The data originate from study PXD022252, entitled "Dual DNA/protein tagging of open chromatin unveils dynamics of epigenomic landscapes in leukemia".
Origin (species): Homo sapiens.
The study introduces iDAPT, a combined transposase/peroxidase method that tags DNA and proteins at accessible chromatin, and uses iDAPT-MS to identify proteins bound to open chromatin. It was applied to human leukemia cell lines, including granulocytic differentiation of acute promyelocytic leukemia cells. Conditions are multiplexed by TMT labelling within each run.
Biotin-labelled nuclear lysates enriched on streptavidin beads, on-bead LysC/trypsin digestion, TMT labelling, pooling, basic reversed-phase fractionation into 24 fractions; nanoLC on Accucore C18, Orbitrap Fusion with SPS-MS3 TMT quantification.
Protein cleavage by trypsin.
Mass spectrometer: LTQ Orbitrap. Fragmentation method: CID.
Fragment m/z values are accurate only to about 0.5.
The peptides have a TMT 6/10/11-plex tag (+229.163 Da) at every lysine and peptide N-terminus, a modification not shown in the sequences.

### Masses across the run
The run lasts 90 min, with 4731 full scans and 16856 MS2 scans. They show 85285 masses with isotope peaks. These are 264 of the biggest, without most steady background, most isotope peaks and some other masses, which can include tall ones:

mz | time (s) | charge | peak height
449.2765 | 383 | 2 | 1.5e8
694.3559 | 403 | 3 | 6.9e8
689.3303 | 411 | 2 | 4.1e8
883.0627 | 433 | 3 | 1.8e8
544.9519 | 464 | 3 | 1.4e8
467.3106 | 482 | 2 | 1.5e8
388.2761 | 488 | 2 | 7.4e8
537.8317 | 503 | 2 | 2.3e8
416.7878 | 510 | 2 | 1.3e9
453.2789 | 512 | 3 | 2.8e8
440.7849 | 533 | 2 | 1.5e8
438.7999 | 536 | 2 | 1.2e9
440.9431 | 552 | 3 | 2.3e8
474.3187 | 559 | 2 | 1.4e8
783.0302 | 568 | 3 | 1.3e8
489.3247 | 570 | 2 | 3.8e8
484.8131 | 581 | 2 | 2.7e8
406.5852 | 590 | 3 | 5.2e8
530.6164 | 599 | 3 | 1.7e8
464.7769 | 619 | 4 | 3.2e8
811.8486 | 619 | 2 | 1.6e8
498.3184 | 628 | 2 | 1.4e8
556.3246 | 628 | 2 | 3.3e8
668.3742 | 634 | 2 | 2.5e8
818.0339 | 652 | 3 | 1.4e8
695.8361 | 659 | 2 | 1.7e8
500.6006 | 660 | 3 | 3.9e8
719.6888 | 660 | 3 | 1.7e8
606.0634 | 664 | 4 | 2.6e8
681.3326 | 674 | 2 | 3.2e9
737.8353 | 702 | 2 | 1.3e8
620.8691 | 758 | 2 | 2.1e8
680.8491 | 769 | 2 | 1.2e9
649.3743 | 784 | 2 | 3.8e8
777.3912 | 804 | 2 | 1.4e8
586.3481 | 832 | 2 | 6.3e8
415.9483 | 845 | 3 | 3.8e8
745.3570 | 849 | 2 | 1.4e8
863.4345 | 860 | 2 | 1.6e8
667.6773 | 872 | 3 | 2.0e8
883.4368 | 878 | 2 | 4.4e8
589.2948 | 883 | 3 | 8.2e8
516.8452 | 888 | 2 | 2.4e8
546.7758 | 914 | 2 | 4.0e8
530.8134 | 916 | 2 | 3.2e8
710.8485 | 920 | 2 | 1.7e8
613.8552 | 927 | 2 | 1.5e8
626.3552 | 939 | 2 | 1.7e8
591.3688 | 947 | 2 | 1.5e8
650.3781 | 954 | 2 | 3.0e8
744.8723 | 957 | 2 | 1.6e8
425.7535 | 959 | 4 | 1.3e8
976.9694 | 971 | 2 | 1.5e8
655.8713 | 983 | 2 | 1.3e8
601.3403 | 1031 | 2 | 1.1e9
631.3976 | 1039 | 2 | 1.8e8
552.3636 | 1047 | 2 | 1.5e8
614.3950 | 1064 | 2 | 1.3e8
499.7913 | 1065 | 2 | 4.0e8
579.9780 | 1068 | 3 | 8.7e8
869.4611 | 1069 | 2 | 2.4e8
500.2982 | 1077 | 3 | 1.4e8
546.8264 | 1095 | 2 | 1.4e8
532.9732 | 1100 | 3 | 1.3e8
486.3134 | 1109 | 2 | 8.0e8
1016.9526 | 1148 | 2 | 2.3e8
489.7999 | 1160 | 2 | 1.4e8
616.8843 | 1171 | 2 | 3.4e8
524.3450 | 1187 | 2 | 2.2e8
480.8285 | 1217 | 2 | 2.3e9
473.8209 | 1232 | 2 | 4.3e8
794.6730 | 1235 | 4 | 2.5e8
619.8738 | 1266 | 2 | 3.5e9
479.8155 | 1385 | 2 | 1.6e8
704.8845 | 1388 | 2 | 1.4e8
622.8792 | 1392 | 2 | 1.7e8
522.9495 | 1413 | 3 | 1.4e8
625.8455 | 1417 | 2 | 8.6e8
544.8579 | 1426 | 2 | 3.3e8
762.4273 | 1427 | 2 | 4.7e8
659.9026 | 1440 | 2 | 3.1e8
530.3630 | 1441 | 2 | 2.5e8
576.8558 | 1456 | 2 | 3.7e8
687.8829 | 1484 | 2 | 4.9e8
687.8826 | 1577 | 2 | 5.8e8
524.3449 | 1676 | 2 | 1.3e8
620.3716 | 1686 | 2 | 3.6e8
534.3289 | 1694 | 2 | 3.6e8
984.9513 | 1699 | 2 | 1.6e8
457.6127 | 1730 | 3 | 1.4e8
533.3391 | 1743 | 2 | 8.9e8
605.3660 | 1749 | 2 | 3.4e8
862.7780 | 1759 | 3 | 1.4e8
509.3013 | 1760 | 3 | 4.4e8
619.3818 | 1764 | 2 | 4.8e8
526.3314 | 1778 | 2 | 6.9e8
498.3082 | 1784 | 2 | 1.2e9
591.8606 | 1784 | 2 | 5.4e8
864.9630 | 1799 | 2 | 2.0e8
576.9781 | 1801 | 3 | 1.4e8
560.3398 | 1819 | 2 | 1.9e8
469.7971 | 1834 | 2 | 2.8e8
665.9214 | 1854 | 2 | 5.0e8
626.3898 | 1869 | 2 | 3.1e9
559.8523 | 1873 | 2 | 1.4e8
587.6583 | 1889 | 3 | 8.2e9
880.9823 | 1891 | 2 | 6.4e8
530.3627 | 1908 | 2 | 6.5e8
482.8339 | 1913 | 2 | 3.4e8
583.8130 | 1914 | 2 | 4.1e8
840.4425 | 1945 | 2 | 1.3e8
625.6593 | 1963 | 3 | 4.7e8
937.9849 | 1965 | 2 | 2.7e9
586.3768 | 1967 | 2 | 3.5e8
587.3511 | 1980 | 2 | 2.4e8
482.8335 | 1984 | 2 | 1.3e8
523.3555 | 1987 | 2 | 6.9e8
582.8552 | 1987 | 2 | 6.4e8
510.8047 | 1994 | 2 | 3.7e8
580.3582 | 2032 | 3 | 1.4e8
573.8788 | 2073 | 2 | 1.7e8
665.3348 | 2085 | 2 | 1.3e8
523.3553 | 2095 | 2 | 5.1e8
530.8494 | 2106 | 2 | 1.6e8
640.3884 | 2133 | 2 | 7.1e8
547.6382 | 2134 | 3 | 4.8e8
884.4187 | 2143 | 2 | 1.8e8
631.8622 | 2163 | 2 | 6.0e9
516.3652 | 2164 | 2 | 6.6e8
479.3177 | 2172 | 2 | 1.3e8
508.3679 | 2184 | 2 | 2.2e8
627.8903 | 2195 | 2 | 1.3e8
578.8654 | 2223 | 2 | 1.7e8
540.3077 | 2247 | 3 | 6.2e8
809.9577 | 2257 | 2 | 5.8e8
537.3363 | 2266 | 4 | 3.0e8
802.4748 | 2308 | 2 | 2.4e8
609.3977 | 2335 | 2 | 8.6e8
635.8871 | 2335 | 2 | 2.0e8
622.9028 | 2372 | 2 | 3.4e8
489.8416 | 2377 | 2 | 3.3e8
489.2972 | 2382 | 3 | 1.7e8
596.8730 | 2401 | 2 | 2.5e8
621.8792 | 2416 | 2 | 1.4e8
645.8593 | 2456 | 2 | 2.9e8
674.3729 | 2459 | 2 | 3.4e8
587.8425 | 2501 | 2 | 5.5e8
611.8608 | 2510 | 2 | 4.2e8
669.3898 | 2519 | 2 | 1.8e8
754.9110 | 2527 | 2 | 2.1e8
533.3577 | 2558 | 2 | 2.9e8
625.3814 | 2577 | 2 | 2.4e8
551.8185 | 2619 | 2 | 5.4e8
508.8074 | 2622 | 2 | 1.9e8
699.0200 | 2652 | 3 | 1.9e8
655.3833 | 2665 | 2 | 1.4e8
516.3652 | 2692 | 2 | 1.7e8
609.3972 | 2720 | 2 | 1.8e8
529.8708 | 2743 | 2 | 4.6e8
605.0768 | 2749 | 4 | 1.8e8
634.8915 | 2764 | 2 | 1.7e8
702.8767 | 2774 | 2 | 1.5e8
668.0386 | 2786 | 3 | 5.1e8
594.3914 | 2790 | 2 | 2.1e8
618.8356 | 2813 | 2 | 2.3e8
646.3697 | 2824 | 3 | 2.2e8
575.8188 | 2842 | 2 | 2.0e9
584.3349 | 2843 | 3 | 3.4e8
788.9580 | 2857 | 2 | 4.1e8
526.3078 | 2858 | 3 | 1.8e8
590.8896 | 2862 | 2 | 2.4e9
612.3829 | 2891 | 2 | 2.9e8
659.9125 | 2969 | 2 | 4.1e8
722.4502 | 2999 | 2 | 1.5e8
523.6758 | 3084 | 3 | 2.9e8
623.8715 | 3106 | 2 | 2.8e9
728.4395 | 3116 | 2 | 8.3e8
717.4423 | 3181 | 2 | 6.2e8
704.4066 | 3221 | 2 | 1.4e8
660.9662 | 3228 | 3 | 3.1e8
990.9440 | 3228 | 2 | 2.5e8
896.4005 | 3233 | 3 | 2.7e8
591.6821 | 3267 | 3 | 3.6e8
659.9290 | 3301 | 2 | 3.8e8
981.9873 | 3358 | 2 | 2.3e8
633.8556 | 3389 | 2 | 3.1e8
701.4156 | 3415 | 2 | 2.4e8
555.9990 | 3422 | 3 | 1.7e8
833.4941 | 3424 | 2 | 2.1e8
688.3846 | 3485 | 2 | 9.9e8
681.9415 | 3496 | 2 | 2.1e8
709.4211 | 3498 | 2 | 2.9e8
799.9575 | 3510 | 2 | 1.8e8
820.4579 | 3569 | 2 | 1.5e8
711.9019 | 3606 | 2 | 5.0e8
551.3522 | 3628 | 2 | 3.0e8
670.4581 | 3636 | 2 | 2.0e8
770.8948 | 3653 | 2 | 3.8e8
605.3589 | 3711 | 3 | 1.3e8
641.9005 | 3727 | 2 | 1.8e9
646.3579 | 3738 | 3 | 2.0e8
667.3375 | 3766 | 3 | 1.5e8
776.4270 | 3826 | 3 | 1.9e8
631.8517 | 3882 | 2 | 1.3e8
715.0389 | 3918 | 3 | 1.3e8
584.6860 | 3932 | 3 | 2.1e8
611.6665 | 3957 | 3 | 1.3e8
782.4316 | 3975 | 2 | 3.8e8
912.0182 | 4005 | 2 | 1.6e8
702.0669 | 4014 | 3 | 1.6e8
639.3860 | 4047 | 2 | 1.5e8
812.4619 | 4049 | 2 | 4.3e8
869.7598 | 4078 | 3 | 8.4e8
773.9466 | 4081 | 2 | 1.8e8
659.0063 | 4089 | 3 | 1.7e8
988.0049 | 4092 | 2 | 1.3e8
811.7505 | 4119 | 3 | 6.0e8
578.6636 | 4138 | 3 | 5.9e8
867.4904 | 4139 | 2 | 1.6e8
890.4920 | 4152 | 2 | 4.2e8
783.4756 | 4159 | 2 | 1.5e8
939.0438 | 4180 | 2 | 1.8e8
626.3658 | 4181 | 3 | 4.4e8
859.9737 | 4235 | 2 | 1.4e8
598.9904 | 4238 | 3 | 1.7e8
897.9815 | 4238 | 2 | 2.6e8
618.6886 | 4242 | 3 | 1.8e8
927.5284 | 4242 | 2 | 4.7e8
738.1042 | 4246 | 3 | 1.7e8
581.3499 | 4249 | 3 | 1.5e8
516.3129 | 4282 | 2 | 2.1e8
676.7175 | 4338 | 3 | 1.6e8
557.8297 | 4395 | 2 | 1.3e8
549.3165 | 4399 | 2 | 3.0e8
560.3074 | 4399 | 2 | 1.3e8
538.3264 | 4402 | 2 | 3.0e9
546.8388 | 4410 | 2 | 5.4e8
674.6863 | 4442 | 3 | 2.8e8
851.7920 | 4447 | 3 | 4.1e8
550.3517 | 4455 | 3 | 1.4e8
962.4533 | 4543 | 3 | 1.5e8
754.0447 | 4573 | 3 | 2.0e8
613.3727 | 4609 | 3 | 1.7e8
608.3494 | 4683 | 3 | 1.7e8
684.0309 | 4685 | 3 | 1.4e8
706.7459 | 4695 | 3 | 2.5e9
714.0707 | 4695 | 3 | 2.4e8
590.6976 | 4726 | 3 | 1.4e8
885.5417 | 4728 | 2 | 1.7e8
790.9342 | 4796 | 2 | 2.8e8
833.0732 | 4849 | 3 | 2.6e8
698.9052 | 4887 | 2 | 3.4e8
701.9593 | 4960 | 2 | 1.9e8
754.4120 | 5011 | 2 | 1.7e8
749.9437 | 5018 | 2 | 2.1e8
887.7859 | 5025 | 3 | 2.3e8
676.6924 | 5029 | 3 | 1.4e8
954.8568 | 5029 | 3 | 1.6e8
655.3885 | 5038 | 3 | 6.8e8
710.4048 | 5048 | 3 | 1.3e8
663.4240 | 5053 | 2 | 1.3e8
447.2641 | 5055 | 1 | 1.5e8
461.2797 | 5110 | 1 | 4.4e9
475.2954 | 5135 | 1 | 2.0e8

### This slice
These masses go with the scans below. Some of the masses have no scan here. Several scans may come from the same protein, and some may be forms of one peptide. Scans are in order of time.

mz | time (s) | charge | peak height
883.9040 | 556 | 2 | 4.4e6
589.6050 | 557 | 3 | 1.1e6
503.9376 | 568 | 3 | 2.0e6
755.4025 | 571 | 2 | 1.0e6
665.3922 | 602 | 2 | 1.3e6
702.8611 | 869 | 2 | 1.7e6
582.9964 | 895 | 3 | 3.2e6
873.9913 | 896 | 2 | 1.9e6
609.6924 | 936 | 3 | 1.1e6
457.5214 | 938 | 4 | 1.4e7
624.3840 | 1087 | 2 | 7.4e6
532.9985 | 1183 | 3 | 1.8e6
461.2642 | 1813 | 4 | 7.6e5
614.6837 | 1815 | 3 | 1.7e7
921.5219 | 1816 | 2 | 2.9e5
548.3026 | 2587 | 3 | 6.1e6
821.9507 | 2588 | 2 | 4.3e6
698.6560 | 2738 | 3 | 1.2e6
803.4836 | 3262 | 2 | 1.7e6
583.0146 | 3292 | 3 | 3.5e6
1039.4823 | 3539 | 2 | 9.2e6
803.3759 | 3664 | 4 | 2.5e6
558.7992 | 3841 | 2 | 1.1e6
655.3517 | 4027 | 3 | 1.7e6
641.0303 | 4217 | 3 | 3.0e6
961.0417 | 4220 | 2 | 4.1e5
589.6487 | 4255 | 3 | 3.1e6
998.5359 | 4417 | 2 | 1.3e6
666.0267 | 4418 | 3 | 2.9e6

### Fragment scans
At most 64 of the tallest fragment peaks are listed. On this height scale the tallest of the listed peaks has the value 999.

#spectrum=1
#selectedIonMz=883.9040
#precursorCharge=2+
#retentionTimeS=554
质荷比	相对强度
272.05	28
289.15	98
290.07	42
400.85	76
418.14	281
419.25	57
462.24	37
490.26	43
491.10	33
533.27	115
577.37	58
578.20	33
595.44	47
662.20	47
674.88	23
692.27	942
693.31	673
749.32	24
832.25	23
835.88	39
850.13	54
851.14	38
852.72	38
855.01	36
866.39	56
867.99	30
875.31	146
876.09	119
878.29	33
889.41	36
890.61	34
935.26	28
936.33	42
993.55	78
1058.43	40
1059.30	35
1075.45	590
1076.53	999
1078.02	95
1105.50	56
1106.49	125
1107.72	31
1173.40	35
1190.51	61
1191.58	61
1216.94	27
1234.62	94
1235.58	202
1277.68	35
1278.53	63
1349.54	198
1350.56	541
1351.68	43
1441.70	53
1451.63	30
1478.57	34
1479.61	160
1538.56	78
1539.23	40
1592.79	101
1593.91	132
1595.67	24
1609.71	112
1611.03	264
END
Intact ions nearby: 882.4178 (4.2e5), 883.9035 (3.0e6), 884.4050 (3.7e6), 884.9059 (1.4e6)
Best match: PYSDGEGGIEDENR
Certainty: 99%
Source protein: Nuclear pore complex protein Nup205 (NUP205, Q92621)
Matched peaks: 272.05 = y2-NH3 | 289.15 = y2 | 418.14 = y3 | 419.25 = y3 M+1 | 462.24 = a2 | 490.26 = b2 | 533.27 = y4 | 577.37 = b3 | 662.20 = y5 | 692.27 = b4 | 749.32 = b5 | 832.25 = y7 | 878.29 = b6 | 889.41 = y8 | 1058.43 = y10-NH3 | 1075.45 = y10 | 1105.50 = b9 | 1173.40 = y11-NH3 | 1190.51 = y11 | 1234.62 = b10 | 1349.54 = b11 | 1478.57 = b12 | 1592.79 = b13

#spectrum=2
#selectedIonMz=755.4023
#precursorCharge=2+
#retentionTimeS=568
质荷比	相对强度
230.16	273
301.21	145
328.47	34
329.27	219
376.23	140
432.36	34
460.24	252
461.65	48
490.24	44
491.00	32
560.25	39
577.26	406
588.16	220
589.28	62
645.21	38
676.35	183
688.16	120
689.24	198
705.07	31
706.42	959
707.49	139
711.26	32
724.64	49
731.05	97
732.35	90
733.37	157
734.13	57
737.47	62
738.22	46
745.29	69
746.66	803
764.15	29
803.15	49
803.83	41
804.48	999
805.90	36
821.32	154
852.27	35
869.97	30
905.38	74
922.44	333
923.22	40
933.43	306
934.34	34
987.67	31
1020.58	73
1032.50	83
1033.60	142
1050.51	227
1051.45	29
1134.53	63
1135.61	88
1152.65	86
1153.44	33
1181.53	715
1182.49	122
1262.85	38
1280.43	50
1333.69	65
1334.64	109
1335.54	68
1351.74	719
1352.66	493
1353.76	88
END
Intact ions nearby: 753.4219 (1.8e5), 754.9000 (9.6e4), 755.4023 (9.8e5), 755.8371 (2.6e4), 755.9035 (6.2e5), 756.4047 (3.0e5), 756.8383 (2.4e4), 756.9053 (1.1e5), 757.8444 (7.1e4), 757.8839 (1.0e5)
Best match: VMQTDESNK
Certainty: 99%
Source protein: Biorientation of chromosomes in cell division protein 1-like 1 (BOD1L1, Q8NFC6)
Matched peaks: 301.21 = a1 | 329.27 = b1 | 376.23 = y1 | 432.36 = a2 | 460.24 = b2 | 461.65 = y6(2+) | 490.24 = y2 | 577.26 = y3 | 588.16 = b3 | 589.28 = b3 M+1 | 689.24 = b4 or y4-NH3 | 706.42 = y4 | 707.49 = y4 M+1 | 746.66 = prec-H2O(2+) | 804.48 = b5 | 821.32 = y5 | 922.44 = y6 | 933.43 = b6 | 934.34 = b6 M+1 | 1020.58 = b7 | 1032.50 = y7-H2O | 1033.60 = y7-NH3 | 1050.51 = y7 | 1051.45 = y7 M+1 | 1134.53 = b8 | 1181.53 = y8 | 1182.49 = y8 M+1

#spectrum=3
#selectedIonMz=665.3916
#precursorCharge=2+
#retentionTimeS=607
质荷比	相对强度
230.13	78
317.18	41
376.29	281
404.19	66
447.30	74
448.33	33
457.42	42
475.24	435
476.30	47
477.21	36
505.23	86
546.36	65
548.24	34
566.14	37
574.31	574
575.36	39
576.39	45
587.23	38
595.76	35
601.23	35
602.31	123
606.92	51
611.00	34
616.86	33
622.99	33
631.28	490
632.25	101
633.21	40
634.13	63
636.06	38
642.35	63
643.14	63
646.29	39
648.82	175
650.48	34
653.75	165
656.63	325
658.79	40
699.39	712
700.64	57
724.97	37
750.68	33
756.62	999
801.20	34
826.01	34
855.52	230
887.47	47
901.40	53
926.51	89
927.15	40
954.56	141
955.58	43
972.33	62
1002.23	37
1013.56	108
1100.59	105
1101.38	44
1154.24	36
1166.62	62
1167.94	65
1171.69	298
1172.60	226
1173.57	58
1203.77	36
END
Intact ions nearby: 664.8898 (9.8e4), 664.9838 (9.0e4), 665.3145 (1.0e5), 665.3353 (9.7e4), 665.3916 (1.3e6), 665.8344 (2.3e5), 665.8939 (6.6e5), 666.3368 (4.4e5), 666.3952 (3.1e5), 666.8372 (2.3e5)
Best match: SSAVGPPEK
Certainty: 99%
Source protein: Claspin (CLSPN, Q9HAW4)
Matched peaks: 317.18 = b1 | 376.29 = y1 | 404.19 = b2 | 447.30 = a3 | 475.24 = b3 | 476.30 = b3 M+1 | 505.23 = y2 | 546.36 = a4 | 574.31 = b4 | 575.36 = b4 M+1 | 602.31 = y3 | 631.28 = b5 | 632.25 = b5 M+1 | 656.63 = prec-H2O(2+) | 699.39 = y4 | 756.62 = y5 | 855.52 = y6 | 926.51 = y7 | 954.56 = b8 | 955.58 = b8 M+1 | 1013.56 = y8

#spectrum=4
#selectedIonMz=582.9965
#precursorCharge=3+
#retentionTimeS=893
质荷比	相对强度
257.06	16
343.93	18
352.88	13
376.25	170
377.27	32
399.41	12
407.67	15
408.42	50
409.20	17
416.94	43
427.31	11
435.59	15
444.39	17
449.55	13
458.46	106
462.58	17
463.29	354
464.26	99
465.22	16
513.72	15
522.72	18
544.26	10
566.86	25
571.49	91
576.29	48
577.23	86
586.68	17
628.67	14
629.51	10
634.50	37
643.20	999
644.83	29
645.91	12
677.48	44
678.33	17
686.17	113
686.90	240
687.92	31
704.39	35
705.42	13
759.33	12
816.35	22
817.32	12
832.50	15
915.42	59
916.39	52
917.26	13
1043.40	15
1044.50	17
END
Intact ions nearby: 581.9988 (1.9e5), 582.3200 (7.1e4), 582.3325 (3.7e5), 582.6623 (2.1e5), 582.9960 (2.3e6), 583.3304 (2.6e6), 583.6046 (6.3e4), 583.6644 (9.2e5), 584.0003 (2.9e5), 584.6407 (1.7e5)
Best match: ENATNGVQQLSK
Certainty: 99%
Source protein: Chromodomain-helicase-DNA-binding protein 7 (CHD7, Q9P2D1)
Matched peaks: 376.25 = y1 | 377.27 = y1 M+1 | 416.94 = y5(2+) | 458.46 = b7(2+) | 463.29 = y2 | 464.26 = y2 M+1 | 576.29 = y3 | 643.20 = b10(2+) | 677.48 = b11-H2O(2+) | 686.17 = b11(2+) or y11-H2O(2+) | 704.39 = y4 | 705.42 = y4 M+1 | 816.35 = b6 | 817.32 = b6 M+1 | 915.42 = b7

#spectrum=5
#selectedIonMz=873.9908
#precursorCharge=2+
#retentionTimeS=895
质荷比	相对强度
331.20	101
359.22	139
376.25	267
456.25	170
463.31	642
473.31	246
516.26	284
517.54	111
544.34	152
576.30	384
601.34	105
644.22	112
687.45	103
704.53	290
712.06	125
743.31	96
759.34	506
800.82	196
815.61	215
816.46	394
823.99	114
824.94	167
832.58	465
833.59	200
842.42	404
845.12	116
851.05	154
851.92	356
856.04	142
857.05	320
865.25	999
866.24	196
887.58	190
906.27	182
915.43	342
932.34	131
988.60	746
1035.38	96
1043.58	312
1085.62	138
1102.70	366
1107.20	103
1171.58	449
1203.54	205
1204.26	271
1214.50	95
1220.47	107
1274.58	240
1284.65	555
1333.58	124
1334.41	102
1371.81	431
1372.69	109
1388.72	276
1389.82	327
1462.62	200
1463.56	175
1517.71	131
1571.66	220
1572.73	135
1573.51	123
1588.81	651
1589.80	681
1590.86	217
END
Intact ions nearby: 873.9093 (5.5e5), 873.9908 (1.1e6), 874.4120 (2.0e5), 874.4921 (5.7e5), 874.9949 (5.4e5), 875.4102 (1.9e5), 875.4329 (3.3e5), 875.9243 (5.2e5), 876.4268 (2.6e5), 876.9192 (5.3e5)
The same neutral mass as scan 4, in a different charge state and at about the same time. Shared peaks include that scan's b6, b7, y1, y2, y3 and y4.
Best match: ENATNGVQQLSK
Certainty: 99%
Source protein: Chromodomain-helicase-DNA-binding protein 7 (CHD7, Q9P2D1)
Matched peaks: 331.20 = a1 | 359.22 = b1 | 376.25 = y1 | 456.25 = b2-NH3 | 463.31 = y2 | 473.31 = b2 | 516.26 = a3 | 544.34 = b3 | 576.30 = y3 | 687.45 = y4-NH3 | 704.53 = y4 | 759.34 = b5 | 816.46 = b6 | 832.58 = y5 | 833.59 = y5 M+1 | 865.25 = prec-H2O(2+) | 915.43 = b7 | 988.60 = y7 | 1043.58 = b8 | 1085.62 = y8-NH3 | 1102.70 = y8 | 1171.58 = b9 | 1274.58 = y10 | 1284.65 = b10 | 1371.81 = b11 | 1372.69 = b11 M+1 | 1388.72 = y11

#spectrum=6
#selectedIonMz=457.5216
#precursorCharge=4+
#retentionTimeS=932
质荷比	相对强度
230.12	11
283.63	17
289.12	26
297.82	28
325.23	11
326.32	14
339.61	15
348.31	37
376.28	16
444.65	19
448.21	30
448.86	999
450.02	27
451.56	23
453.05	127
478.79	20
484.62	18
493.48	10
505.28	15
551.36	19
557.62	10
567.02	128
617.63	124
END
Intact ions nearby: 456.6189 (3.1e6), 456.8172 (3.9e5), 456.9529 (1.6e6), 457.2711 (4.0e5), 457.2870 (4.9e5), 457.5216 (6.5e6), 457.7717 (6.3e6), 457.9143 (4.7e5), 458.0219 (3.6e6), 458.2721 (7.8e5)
Best match: INHTFRPQVEK
Certainty: 95%
Source protein: Biorientation of chromosomes in cell division protein 1-like 1 (BOD1L1, Q8NFC6)
Matched peaks: 297.82 = b3(2+) | 348.31 = b4(2+) | 453.05 = prec-H2O(4+) | 567.02 = y7(2+) | 617.63 = y8(2+)

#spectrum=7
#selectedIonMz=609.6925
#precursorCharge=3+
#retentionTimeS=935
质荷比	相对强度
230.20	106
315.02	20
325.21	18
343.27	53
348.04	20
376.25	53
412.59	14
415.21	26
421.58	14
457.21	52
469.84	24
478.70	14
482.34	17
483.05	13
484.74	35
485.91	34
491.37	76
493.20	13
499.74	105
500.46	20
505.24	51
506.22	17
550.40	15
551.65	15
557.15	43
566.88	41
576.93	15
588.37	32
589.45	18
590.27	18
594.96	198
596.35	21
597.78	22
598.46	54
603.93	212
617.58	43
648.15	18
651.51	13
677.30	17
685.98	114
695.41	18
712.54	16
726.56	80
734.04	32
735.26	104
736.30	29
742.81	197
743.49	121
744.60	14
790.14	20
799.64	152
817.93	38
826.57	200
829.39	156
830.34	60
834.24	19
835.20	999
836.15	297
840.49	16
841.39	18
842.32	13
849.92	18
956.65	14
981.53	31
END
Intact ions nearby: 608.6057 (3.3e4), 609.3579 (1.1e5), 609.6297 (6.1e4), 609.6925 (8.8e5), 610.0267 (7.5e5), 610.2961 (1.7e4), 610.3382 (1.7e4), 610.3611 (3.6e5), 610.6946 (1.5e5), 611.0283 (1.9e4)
Best match: INHTFRPQVEK
Certainty: 99%
Source protein: Biorientation of chromosomes in cell division protein 1-like 1 (BOD1L1, Q8NFC6)
Matched peaks: 343.27 = b1 | 376.25 = y1 | 415.21 = y5(2+) | 457.21 = b2 | 499.74 = b6(2+) | 505.24 = y2 | 506.22 = y2 M+1 | 566.88 = y7(2+) | 617.58 = y8(2+) | 685.98 = y9(2+) | 726.56 = b10(2+) | 742.81 = y10(2+) | 829.39 = y5 | 830.34 = y5 M+1 | 981.53 = b6-NH3

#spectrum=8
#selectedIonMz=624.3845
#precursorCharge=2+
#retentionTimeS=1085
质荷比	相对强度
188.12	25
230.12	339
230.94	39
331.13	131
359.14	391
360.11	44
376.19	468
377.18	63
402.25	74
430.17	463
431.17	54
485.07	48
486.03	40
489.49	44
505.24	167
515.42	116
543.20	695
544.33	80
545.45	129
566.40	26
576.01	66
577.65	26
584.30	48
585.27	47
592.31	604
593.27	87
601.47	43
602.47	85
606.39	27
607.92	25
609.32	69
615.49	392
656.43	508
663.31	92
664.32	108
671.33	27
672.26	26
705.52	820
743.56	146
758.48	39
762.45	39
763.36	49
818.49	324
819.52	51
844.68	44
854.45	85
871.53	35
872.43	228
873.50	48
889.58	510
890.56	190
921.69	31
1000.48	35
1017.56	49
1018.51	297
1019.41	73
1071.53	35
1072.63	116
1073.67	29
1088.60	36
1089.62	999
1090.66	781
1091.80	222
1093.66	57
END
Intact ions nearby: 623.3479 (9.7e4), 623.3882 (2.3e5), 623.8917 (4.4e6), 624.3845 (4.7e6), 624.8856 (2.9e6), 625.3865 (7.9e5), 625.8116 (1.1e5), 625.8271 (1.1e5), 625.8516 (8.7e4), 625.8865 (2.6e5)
Best match: EAIISEK
Certainty: 99%
Source protein: Chromodomain-helicase-DNA-binding protein 7 (CHD7, Q9P2D1)
Matched peaks: 331.13 = a1 | 359.14 = b1 | 360.11 = b1 M+1 | 376.19 = y1 | 377.18 = y1 M+1 | 402.25 = a2 | 430.17 = b2 | 431.17 = b2 M+1 | 505.24 = y2 | 515.42 = a3 | 543.20 = b3 | 544.33 = b3 M+1 | 592.31 = y3 | 593.27 = y3 M+1 | 615.49 = prec-H2O(2+) | 656.43 = b4 | 705.52 = y4 | 743.56 = b5 | 818.49 = y5 | 819.52 = y5 M+1 | 854.45 = b6-H2O | 871.53 = y6-H2O | 872.43 = b6 | 873.50 = b6 M+1 | 889.58 = y6 | 890.56 = y6 M+1

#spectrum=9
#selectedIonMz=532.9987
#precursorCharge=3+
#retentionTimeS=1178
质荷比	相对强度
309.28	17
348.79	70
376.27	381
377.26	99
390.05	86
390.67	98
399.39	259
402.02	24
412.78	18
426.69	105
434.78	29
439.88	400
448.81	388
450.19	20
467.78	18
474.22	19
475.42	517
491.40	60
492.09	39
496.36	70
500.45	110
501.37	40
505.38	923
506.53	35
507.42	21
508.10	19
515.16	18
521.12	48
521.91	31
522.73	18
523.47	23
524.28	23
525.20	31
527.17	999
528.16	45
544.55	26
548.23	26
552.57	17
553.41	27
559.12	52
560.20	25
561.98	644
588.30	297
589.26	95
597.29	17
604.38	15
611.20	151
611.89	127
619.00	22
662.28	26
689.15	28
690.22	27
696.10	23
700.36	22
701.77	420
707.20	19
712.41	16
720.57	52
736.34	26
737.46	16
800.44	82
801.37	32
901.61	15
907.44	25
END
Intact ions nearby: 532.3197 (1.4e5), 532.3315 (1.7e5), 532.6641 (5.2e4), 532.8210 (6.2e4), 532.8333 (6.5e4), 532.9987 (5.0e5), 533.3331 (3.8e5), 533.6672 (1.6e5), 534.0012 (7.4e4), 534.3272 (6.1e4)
Best match: SGGQHTVLLVK
Certainty: 99%
Source protein: Regulator of chromosome condensation (RCC1, P18754)
Matched peaks: 348.79 = b5(2+) | 376.27 = y1 | 377.26 = y1 M+1 | 390.05 = b6-H2O(2+) or y8(3+) | 399.39 = b6(2+) | 439.88 = b7-H2O(2+) | 448.81 = b7(2+) | 475.42 = y2 | 505.38 = b8(2+) | 527.17 = prec-H2O(3+) | 559.12 = b4 | 560.20 = b4 M+1 | 561.98 = b9(2+) | 588.30 = y3 | 589.26 = y3 M+1 | 611.20 = b10(2+) | 800.44 = y5 | 801.37 = y5 M+1 | 901.61 = y6

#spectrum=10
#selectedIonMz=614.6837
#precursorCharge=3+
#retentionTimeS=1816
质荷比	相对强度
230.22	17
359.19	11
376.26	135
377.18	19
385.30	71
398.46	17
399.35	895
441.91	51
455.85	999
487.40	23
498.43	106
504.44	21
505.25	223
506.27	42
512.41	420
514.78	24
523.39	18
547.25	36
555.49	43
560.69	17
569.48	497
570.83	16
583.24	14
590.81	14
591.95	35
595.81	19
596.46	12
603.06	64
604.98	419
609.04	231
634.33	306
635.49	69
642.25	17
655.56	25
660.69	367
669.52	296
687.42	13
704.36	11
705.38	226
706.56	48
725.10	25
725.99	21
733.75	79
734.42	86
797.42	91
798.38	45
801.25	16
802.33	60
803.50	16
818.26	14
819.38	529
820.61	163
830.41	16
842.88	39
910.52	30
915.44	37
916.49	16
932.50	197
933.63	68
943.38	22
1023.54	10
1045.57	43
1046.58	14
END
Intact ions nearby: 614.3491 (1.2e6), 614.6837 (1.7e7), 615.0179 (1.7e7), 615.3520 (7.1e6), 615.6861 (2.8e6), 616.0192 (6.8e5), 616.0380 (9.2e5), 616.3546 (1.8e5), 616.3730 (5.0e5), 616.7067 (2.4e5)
Best match: ESTLHLINAEEK
Certainty: 99%
Source protein: Biorientation of chromosomes in cell division protein 1-like 1 (BOD1L1, Q8NFC6)
Matched peaks: 376.26 = y1 | 377.18 = y1 M+1 | 399.35 = b5(2+) | 455.85 = b6(2+) | 505.25 = y2 | 506.27 = y2 M+1 | 512.41 = b7(2+) | 547.25 = b3 | 569.48 = b8(2+) | 591.95 = y8(2+) | 604.98 = b9(2+) | 609.04 = prec-H2O(3+) | 634.33 = y3 | 635.49 = y3 M+1 | 669.52 = b10(2+) | 705.38 = y4 | 706.56 = y4 M+1 | 797.42 = b5 | 798.38 = b5 M+1 | 802.33 = y5-NH3 | 803.50 = y5-NH3 M+1 | 819.38 = y5 | 910.52 = b6 | 915.44 = y6-NH3 | 916.49 = y6-NH3 M+1 | 932.50 = y6 | 933.63 = y6 M+1 | 1045.57 = y7 | 1046.58 = y7 M+1

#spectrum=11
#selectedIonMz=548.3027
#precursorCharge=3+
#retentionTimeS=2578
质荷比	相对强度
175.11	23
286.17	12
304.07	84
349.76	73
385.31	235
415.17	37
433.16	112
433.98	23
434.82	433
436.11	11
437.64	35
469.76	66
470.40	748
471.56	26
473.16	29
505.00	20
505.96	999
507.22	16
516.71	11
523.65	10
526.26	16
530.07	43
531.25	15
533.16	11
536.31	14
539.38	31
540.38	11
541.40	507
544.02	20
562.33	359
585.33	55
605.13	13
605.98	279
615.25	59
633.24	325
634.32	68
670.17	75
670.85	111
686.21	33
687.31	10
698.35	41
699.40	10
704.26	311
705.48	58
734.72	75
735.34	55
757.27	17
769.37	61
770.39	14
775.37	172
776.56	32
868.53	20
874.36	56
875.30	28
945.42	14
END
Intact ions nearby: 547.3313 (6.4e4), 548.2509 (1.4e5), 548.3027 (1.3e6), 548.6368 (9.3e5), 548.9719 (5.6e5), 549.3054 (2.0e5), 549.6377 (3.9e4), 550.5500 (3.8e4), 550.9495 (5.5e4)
Best match: AAAAAIAVAAAEEER
Certainty: 99%
Source protein: U3 small nucleolar RNA-associated protein 18 homolog (UTP18, Q9Y5J1)
Matched peaks: 175.11 = y1 | 304.07 = y2 | 385.31 = b7(2+) | 433.16 = y3 | 433.98 = y3 M+1 | 434.82 = b8(2+) | 437.64 = y8(2+) | 470.40 = b9(2+) | 473.16 = y9(2+) | 505.96 = b10(2+) | 541.40 = b11(2+) | 562.33 = y4 | 585.33 = b5 | 605.98 = b12(2+) | 615.25 = y5-H2O | 633.24 = y5 | 634.32 = y5 M+1 | 670.85 = b13(2+) | 686.21 = y6-H2O | 687.31 = y6-H2O M+1 | 698.35 = b6 | 699.40 = b6 M+1 | 704.26 = y6 | 769.37 = b7 | 770.39 = b7 M+1 | 775.37 = y7 | 776.56 = y7 M+1 | 868.53 = b8 | 874.36 = y8 | 875.30 = y8 M+1 | 945.42 = y9

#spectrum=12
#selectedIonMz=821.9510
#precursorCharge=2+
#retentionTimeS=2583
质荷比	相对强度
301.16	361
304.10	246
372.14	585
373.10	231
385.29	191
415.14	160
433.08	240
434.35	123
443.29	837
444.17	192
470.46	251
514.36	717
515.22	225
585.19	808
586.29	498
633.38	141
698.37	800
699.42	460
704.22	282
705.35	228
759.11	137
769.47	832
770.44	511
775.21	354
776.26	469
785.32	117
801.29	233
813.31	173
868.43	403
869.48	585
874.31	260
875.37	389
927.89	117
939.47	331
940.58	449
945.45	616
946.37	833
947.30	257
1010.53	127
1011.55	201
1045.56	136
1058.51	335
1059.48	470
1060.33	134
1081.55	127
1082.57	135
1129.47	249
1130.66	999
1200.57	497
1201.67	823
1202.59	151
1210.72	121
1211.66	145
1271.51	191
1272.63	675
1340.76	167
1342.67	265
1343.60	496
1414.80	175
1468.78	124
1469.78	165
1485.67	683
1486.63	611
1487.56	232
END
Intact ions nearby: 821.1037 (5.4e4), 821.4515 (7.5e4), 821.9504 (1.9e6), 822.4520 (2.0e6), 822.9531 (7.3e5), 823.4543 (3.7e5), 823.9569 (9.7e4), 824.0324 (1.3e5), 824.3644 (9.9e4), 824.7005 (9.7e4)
The same neutral mass as scan 11, in a different charge state and at about the same time. Recurring here: that scan's b8, y2, y3, y5, y6, y7, y8 and y9.
Best match: AAAAAIAVAAAEEER
Certainty: 99%
Source protein: U3 small nucleolar RNA-associated protein 18 homolog (UTP18, Q9Y5J1)
Matched peaks: 301.16 = b1 | 304.10 = y2 | 372.14 = b2 | 415.14 = a3 or y3-H2O | 433.08 = y3 | 443.29 = b3 | 444.17 = b3 M+1 | 514.36 = b4 | 515.22 = b4 M+1 | 585.19 = b5 | 633.38 = y5 | 698.37 = b6 | 699.42 = b6 M+1 | 704.22 = y6 | 769.47 = b7 | 770.44 = b7 M+1 | 775.21 = y7 | 868.43 = b8 | 874.31 = y8 | 939.47 = b9 | 945.45 = y9 | 1010.53 = b10 | 1058.51 = y10 | 1081.55 = b11 | 1129.47 = y11 | 1200.57 = y12 | 1210.72 = b12 | 1271.51 = y13 | 1342.67 = y14 | 1468.78 = b14

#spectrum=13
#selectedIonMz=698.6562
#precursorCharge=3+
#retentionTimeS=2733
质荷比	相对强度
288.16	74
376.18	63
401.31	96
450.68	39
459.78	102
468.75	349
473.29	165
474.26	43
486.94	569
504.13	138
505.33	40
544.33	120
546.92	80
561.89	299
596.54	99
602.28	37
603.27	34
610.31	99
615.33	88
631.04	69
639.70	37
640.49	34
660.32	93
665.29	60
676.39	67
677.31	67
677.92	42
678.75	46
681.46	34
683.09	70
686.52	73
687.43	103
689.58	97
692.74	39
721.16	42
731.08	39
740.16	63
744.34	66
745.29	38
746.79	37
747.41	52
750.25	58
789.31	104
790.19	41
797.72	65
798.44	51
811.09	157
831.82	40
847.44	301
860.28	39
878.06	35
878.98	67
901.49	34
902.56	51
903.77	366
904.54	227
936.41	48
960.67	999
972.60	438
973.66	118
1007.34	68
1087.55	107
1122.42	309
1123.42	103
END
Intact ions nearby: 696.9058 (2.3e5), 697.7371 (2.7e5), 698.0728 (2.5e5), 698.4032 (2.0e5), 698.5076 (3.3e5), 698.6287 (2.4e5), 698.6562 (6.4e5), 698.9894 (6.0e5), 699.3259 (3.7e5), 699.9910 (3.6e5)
Best match: GEDEEM(+15.99)ADPMEDVIIR
Certainty: 99%
Source protein: RRP12-like protein (RRP12, Q5JTH9)
Matched peaks: 288.16 = y2 | 401.31 = y3 | 468.75 = b6(2+) | 486.94 = y8(2+) | 544.33 = y9(2+) | 561.89 = b8(2+) | 610.31 = b9(2+) | 615.33 = y5 | 660.32 = b4 | 744.34 = y6 | 745.29 = y6 M+1 | 789.31 = b5 | 790.19 = b5 M+1 | 847.44 = b13(2+) | 903.77 = b14(2+) | 936.41 = b6 | 960.67 = b15(2+) | 972.60 = y8 | 973.66 = y8 M+1 | 1007.34 = b7 | 1087.55 = y9 | 1122.42 = b8 | 1123.42 = b8 M+1

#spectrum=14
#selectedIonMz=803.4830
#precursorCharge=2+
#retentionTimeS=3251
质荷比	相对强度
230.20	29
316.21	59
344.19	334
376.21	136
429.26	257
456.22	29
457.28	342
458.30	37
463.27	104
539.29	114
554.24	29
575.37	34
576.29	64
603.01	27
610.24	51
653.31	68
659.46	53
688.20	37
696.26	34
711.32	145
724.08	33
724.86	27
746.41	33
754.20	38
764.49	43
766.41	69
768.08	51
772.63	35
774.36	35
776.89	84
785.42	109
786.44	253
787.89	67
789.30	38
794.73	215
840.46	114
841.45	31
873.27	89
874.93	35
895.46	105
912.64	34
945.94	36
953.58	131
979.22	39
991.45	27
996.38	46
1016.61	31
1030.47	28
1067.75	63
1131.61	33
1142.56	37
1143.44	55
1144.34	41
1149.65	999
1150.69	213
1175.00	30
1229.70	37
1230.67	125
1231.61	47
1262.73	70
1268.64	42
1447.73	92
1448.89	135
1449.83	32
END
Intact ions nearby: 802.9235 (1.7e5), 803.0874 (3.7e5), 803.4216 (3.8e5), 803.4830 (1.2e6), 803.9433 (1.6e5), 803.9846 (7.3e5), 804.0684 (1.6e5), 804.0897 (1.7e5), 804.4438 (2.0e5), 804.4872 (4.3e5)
Best match: NIPVLETAYK
Certainty: 99%
Source protein: Serine/threonine-protein kinase SMG1 (SMG1, Q96Q15)
Matched peaks: 316.21 = a1 | 344.19 = b1 | 376.21 = y1 | 429.26 = a2 | 457.28 = b2 | 458.30 = b2 M+1 | 539.29 = y2 | 554.24 = b3 | 575.37 = y8(2+) | 610.24 = y3 | 653.31 = b4 | 711.32 = y4 | 766.41 = b5 | 794.73 = prec-H2O(2+) | 840.46 = y5 | 841.45 = y5 M+1 | 895.46 = b6 | 953.58 = y6 | 1067.75 = b8 | 1131.61 = y8-H2O | 1149.65 = y8 | 1150.69 = y8 M+1 | 1230.67 = b9 | 1231.61 = b9 M+1 | 1262.73 = y9

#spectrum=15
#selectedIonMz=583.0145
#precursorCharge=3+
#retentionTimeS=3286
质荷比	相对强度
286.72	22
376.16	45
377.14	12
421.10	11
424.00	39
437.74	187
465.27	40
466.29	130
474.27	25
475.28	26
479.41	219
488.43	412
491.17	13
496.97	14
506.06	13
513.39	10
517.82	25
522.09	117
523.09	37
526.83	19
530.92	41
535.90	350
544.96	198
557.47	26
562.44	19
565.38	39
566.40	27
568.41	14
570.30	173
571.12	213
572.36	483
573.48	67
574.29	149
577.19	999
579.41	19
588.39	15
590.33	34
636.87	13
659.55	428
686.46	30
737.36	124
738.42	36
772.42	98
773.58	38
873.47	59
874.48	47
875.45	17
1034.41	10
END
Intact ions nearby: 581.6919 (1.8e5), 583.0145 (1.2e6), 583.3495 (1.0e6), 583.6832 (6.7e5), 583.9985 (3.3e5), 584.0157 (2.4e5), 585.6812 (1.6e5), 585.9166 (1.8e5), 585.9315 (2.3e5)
Best match: NFVFHTLSPVK
Certainty: 99%
Source protein: Claspin (CLSPN, Q9HAW4)
Matched peaks: 286.72 = y3(2+) | 376.16 = y1 | 377.14 = y1 M+1 | 437.74 = b5(2+) or y6(2+) | 474.27 = b2-NH3 | 475.28 = y2 | 479.41 = b6-H2O(2+) | 488.43 = b6(2+) | 535.90 = b7-H2O(2+) | 544.96 = b7(2+) | 570.30 = y8-H2O(2+) | 572.36 = y3 | 573.48 = y3 M+1 | 577.19 = prec-H2O(3+) | 590.33 = b3 | 659.55 = y4 | 686.46 = b10(2+) | 737.36 = b4 | 738.42 = b4 M+1 | 772.42 = y5 | 773.58 = y5 M+1 | 873.47 = y6

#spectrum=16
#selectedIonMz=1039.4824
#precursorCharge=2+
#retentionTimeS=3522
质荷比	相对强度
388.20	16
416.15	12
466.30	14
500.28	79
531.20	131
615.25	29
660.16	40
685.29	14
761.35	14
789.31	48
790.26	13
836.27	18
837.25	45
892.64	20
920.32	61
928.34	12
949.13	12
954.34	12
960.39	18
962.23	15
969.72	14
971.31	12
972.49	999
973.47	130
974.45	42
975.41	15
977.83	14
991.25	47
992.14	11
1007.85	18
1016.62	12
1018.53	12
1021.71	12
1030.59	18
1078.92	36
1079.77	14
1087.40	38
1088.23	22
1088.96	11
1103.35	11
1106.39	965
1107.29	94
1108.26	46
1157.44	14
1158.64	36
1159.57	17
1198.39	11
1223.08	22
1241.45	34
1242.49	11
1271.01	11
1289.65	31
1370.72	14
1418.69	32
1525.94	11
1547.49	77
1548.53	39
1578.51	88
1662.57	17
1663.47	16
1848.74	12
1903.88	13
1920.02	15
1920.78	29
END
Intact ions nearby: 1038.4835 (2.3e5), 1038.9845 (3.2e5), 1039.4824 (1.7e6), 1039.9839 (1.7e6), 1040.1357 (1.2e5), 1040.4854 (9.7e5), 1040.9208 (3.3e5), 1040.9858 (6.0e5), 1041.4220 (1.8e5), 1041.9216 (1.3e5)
Against scan 13, the neutral mass is about 16.00 Da lighter. Recurring here: that scan's b4, b5, y5, y8 and y9. Moved by the same mass: scan 13's b6 to 920.32, b7 to 991.25, b8 to 1106.39.
Best match: GEDEEMADPMEDVIIR
Certainty: 99%
Source protein: RRP12-like protein (RRP12, Q5JTH9)
Matched peaks: 500.28 = y4 | 531.20 = b3 | 615.25 = y5 | 660.16 = b4 | 789.31 = b5 | 790.26 = b5 M+1 | 920.32 = b6 | 972.49 = y8 | 991.25 = b7 | 992.14 = b7 M+1 | 1087.40 = y9 | 1106.39 = b8 | 1107.29 = b8 M+1 | 1158.64 = y10 | 1159.57 = y10 M+1 | 1289.65 = y11 | 1418.69 = y12 | 1547.49 = y13 | 1548.53 = y13 M+1 | 1578.51 = b12

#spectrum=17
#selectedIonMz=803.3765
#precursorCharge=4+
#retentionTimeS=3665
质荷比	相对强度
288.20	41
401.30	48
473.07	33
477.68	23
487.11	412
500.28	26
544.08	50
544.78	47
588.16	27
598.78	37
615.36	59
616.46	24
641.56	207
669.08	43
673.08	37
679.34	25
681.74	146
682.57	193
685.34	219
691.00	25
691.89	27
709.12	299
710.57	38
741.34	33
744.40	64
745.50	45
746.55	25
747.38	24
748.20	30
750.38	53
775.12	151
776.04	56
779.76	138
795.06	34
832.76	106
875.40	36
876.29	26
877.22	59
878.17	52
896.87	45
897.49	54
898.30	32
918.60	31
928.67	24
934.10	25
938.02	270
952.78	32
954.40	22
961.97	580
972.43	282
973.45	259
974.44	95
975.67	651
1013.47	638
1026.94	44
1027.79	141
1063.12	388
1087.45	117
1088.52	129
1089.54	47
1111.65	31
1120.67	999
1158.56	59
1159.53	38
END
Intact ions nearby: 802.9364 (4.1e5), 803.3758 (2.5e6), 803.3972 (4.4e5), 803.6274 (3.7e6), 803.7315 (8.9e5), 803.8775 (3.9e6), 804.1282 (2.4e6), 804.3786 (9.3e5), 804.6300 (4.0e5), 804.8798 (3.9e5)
Against scan 16, this peptide measures about 1132.53 Da heavier. Recurring here: scan 16's y4, y5, y8, y9 and y10.
Best match: MEEEEGAKGEDEEMADPMEDVIIR
Certainty: 99%
Source protein: RRP12-like protein (RRP12, Q5JTH9)
Matched peaks: 288.20 = y2 | 401.30 = y3 | 487.11 = y8(2+) | 500.28 = y4 | 615.36 = y5 | 616.46 = y5 M+1 | 681.74 = b8(2+) | 744.40 = y6 | 748.20 = b4 | 775.12 = b10(2+) | 832.76 = b11(2+) | 875.40 = y7 | 972.43 = y8 | 1026.94 = b14(2+) | 1087.45 = y9 | 1158.56 = y10 | 1159.53 = y10 M+1

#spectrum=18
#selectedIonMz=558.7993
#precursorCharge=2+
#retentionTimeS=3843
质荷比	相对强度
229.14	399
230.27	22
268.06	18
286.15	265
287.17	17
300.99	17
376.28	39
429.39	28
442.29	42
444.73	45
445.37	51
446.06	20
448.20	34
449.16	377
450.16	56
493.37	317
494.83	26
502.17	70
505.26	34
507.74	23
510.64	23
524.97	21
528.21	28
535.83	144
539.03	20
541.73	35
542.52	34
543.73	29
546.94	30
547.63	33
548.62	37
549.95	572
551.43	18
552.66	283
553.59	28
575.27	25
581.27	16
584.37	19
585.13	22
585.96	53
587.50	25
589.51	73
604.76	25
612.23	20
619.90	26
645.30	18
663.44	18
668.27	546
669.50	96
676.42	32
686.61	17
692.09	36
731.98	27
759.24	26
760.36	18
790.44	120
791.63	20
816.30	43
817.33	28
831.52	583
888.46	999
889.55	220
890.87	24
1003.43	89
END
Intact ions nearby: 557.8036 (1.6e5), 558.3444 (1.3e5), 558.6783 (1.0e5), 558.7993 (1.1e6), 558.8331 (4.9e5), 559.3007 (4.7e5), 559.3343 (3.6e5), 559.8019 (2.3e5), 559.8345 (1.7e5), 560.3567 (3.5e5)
Best match: AFGYYGPL
Certainty: 99%
Source protein: Serine/arginine-rich splicing factor 3 (SRSF3, P84103)
Matched peaks: 229.14 = y2 | 286.15 = y3 | 448.20 = b2 | 449.16 = y4 | 450.16 = y4 M+1 | 505.26 = b3 | 549.95 = prec-H2O(2+) | 668.27 = b4 | 816.30 = y7 | 817.33 = y7 M+1 | 831.52 = b5 | 888.46 = b6 | 889.55 = b6 M+1

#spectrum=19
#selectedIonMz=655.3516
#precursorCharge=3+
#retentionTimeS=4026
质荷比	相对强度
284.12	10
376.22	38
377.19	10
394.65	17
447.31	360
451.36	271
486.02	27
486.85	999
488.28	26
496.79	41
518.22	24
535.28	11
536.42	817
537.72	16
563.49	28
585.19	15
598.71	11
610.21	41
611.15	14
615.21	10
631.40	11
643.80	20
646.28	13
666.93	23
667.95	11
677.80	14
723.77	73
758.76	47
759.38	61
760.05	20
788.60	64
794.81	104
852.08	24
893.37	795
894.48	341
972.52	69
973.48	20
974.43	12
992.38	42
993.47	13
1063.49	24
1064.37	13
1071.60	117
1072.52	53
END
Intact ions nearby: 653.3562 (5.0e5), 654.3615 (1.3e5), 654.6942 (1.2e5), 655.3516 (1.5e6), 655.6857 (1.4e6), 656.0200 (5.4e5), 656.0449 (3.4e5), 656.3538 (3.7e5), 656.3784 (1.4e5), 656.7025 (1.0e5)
Best match: GLYPQLAVPDAFNSSR
Certainty: 90%
Source protein: Probable ATP-dependent RNA helicase DHX34 (DHX34, Q14147)
Matched peaks: 447.31 = y8(2+) | 451.36 = b6(2+) | 486.85 = b7(2+) | 496.79 = y9(2+) | 536.42 = b8(2+) | 610.21 = y5 | 611.15 = y5 M+1 | 643.80 = y12-H2O(2+) | 852.08 = b14(2+) | 893.37 = y8 | 894.48 = y8 M+1 | 972.52 = b7 | 973.48 = b7 M+1 | 992.38 = y9 | 993.47 = y9 M+1 | 1063.49 = y10 | 1064.37 = y10 M+1 | 1071.60 = b8 | 1072.52 = b8 M+1

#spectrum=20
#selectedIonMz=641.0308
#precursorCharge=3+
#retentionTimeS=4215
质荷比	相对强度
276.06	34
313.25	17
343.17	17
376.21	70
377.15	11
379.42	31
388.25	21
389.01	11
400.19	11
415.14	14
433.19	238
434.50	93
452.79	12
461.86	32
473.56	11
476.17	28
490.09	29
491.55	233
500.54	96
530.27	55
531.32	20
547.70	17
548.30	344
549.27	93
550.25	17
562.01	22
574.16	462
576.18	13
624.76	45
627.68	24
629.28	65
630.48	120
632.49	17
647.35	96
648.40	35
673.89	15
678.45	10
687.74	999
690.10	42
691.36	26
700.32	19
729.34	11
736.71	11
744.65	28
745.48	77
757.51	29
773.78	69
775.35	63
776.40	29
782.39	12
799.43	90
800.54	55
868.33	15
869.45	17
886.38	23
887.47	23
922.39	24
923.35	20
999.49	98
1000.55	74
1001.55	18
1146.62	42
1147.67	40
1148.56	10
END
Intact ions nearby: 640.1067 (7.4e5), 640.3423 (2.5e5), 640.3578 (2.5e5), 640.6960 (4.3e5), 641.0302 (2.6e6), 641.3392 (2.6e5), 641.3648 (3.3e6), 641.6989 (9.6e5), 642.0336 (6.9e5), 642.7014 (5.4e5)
Best match: GLDNAVSLFQVDGK
Certainty: 99%
Source protein: U3 small nucleolar RNA-associated protein 18 homolog (UTP18, Q9Y5J1)
Matched peaks: 376.21 = y1 | 377.15 = y1 M+1 | 388.25 = y5(2+) | 433.19 = y2 | 434.50 = b7-H2O(2+) | 461.86 = y6(2+) | 500.54 = b8(2+) | 530.27 = y3-H2O | 531.32 = y3-H2O M+1 | 548.30 = y3 | 549.27 = y3 M+1 | 562.01 = y8(2+) | 574.16 = b9(2+) | 647.35 = y4 | 648.40 = y4 M+1 | 687.74 = b11(2+) | 775.35 = y5 | 776.40 = y5 M+1 | 799.43 = b6 | 800.54 = b6 M+1 | 886.38 = b7 | 922.39 = y6 | 999.49 = b8 | 1000.55 = b8 M+1 | 1146.62 = b9

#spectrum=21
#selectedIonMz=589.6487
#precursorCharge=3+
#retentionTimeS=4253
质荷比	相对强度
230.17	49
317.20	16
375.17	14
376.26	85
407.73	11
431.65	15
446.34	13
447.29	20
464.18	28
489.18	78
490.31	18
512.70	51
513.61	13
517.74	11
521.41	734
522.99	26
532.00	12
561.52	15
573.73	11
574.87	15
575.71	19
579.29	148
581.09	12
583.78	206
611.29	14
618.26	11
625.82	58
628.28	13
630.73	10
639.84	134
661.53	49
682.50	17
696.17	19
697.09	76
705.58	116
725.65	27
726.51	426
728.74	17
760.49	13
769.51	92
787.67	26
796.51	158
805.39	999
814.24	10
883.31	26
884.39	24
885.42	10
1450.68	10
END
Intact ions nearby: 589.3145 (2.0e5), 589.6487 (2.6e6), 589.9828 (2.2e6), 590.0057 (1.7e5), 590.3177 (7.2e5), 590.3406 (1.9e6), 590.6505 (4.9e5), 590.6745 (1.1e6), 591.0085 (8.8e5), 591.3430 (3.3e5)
Best match: none found

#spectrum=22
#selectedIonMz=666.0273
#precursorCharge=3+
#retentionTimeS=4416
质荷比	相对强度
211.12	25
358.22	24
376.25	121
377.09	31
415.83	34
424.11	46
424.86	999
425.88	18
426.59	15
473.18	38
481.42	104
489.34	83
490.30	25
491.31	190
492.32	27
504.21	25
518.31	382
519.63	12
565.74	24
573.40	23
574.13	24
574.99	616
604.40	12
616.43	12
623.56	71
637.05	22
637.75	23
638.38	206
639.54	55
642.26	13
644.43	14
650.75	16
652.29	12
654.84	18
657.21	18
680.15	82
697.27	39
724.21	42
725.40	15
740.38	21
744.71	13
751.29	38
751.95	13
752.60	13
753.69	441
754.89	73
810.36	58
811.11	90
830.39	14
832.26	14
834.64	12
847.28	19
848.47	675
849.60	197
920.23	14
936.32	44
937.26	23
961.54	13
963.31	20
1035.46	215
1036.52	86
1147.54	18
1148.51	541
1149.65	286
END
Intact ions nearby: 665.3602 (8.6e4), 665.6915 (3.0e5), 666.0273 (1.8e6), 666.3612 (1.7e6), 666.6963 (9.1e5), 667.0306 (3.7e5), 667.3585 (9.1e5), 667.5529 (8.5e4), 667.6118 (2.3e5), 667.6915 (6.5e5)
Best match: ESYDPDVIPLFDK
Certainty: 99%
Source protein: Biorientation of chromosomes in cell division protein 1-like 1 (BOD1L1, Q8NFC6)
Matched peaks: 358.22 = y1-H2O | 376.25 = y1 | 377.09 = y1 M+1 | 424.86 = y5(2+) | 481.42 = y6(2+) | 491.31 = y2 | 492.32 = y2 M+1 | 518.31 = b7(2+) | 565.74 = b8-H2O(2+) | 574.99 = b8(2+) | 637.05 = y9(2+) | 638.38 = y3 | 639.54 = y3 M+1 | 680.15 = b10(2+) | 724.21 = b4 | 725.40 = b4 M+1 | 751.29 = y4 | 753.69 = b11(2+) | 811.11 = b12(2+) | 848.47 = y5 | 849.60 = y5 M+1 | 936.32 = b6 | 937.26 = b6 M+1 | 961.54 = y6 | 1035.46 = b7 | 1036.52 = b7 M+1 | 1148.51 = b8 | 1149.65 = b8 M+1

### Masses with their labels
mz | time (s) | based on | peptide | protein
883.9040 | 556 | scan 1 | PYSDGEGGIEDENR | NUP205
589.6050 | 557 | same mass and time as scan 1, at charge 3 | PYSDGEGGIEDENR | NUP205
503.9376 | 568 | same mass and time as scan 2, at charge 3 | VMQTDESNK | BOD1L1
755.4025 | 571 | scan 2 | VMQTDESNK | BOD1L1
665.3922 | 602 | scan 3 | SSAVGPPEK | CLSPN
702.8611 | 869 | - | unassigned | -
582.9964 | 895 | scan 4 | ENATNGVQQLSK | CHD7
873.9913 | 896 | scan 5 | ENATNGVQQLSK | CHD7
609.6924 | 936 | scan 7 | INHTFRPQVEK | BOD1L1
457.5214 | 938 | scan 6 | INHTFRPQVEK | BOD1L1
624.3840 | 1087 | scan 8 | EAIISEK | CHD7
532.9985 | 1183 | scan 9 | SGGQHTVLLVK | RCC1
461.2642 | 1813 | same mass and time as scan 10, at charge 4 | ESTLHLINAEEK | BOD1L1
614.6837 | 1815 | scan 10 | ESTLHLINAEEK | BOD1L1
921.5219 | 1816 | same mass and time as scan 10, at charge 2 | ESTLHLINAEEK | BOD1L1
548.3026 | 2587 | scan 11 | AAAAAIAVAAAEEER | UTP18
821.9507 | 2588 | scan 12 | AAAAAIAVAAAEEER | UTP18
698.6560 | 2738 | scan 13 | GEDEEM(+15.99)ADPMEDVIIR | RRP12
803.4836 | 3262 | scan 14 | NIPVLETAYK | SMG1
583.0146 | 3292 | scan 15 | NFVFHTLSPVK | CLSPN
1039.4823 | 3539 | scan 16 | GEDEEMADPMEDVIIR | RRP12
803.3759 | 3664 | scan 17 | MEEEEGAKGEDEEMADPMEDVIIR | RRP12
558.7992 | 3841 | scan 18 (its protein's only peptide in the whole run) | AFGYYGPL | SRSF3 (rests on one peptide)
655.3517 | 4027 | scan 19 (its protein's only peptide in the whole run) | GLYPQLAVPDAFNSSR | DHX34 (rests on one peptide)
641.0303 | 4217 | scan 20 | GLDNAVSLFQVDGK | UTP18
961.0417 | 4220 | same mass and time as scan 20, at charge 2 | GLDNAVSLFQVDGK | UTP18
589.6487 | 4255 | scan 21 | unassigned | -
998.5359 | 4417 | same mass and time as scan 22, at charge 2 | ESYDPDVIPLFDK | BOD1L1
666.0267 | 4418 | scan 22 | ESYDPDVIPLFDK | BOD1L1

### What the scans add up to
- Scans 2, 6, 7, 10 and 22: 4 peptides of Biorientation of chromosomes in cell division protein 1-like 1 (BOD1L1, Q8NFC6). These scans cover residues 143-153, 1294-1306, 2451-2462 and 2913-2921 of its 3051 residues.
- Scans 3 and 15: 2 peptides of Claspin (CLSPN, Q9HAW4). These scans cover residues 480-488 and 1282-1292 of its 1339 residues.
- Scans 4, 5 and 8: 2 peptides of Chromodomain-helicase-DNA-binding protein 7 (CHD7, Q9P2D1). These scans cover residues 1446-1457 and 1956-1962 of its 2997 residues.
- Scans 11, 12 and 20: 2 peptides of U3 small nucleolar RNA-associated protein 18 homolog (UTP18, Q9Y5J1). These scans cover residues 56-70 and 270-283 of its 556 residues.
- Scans 13, 16 and 17: 2 peptides of RRP12-like protein (RRP12, Q5JTH9). These scans cover residues 1165-1188 of its 1297 residues.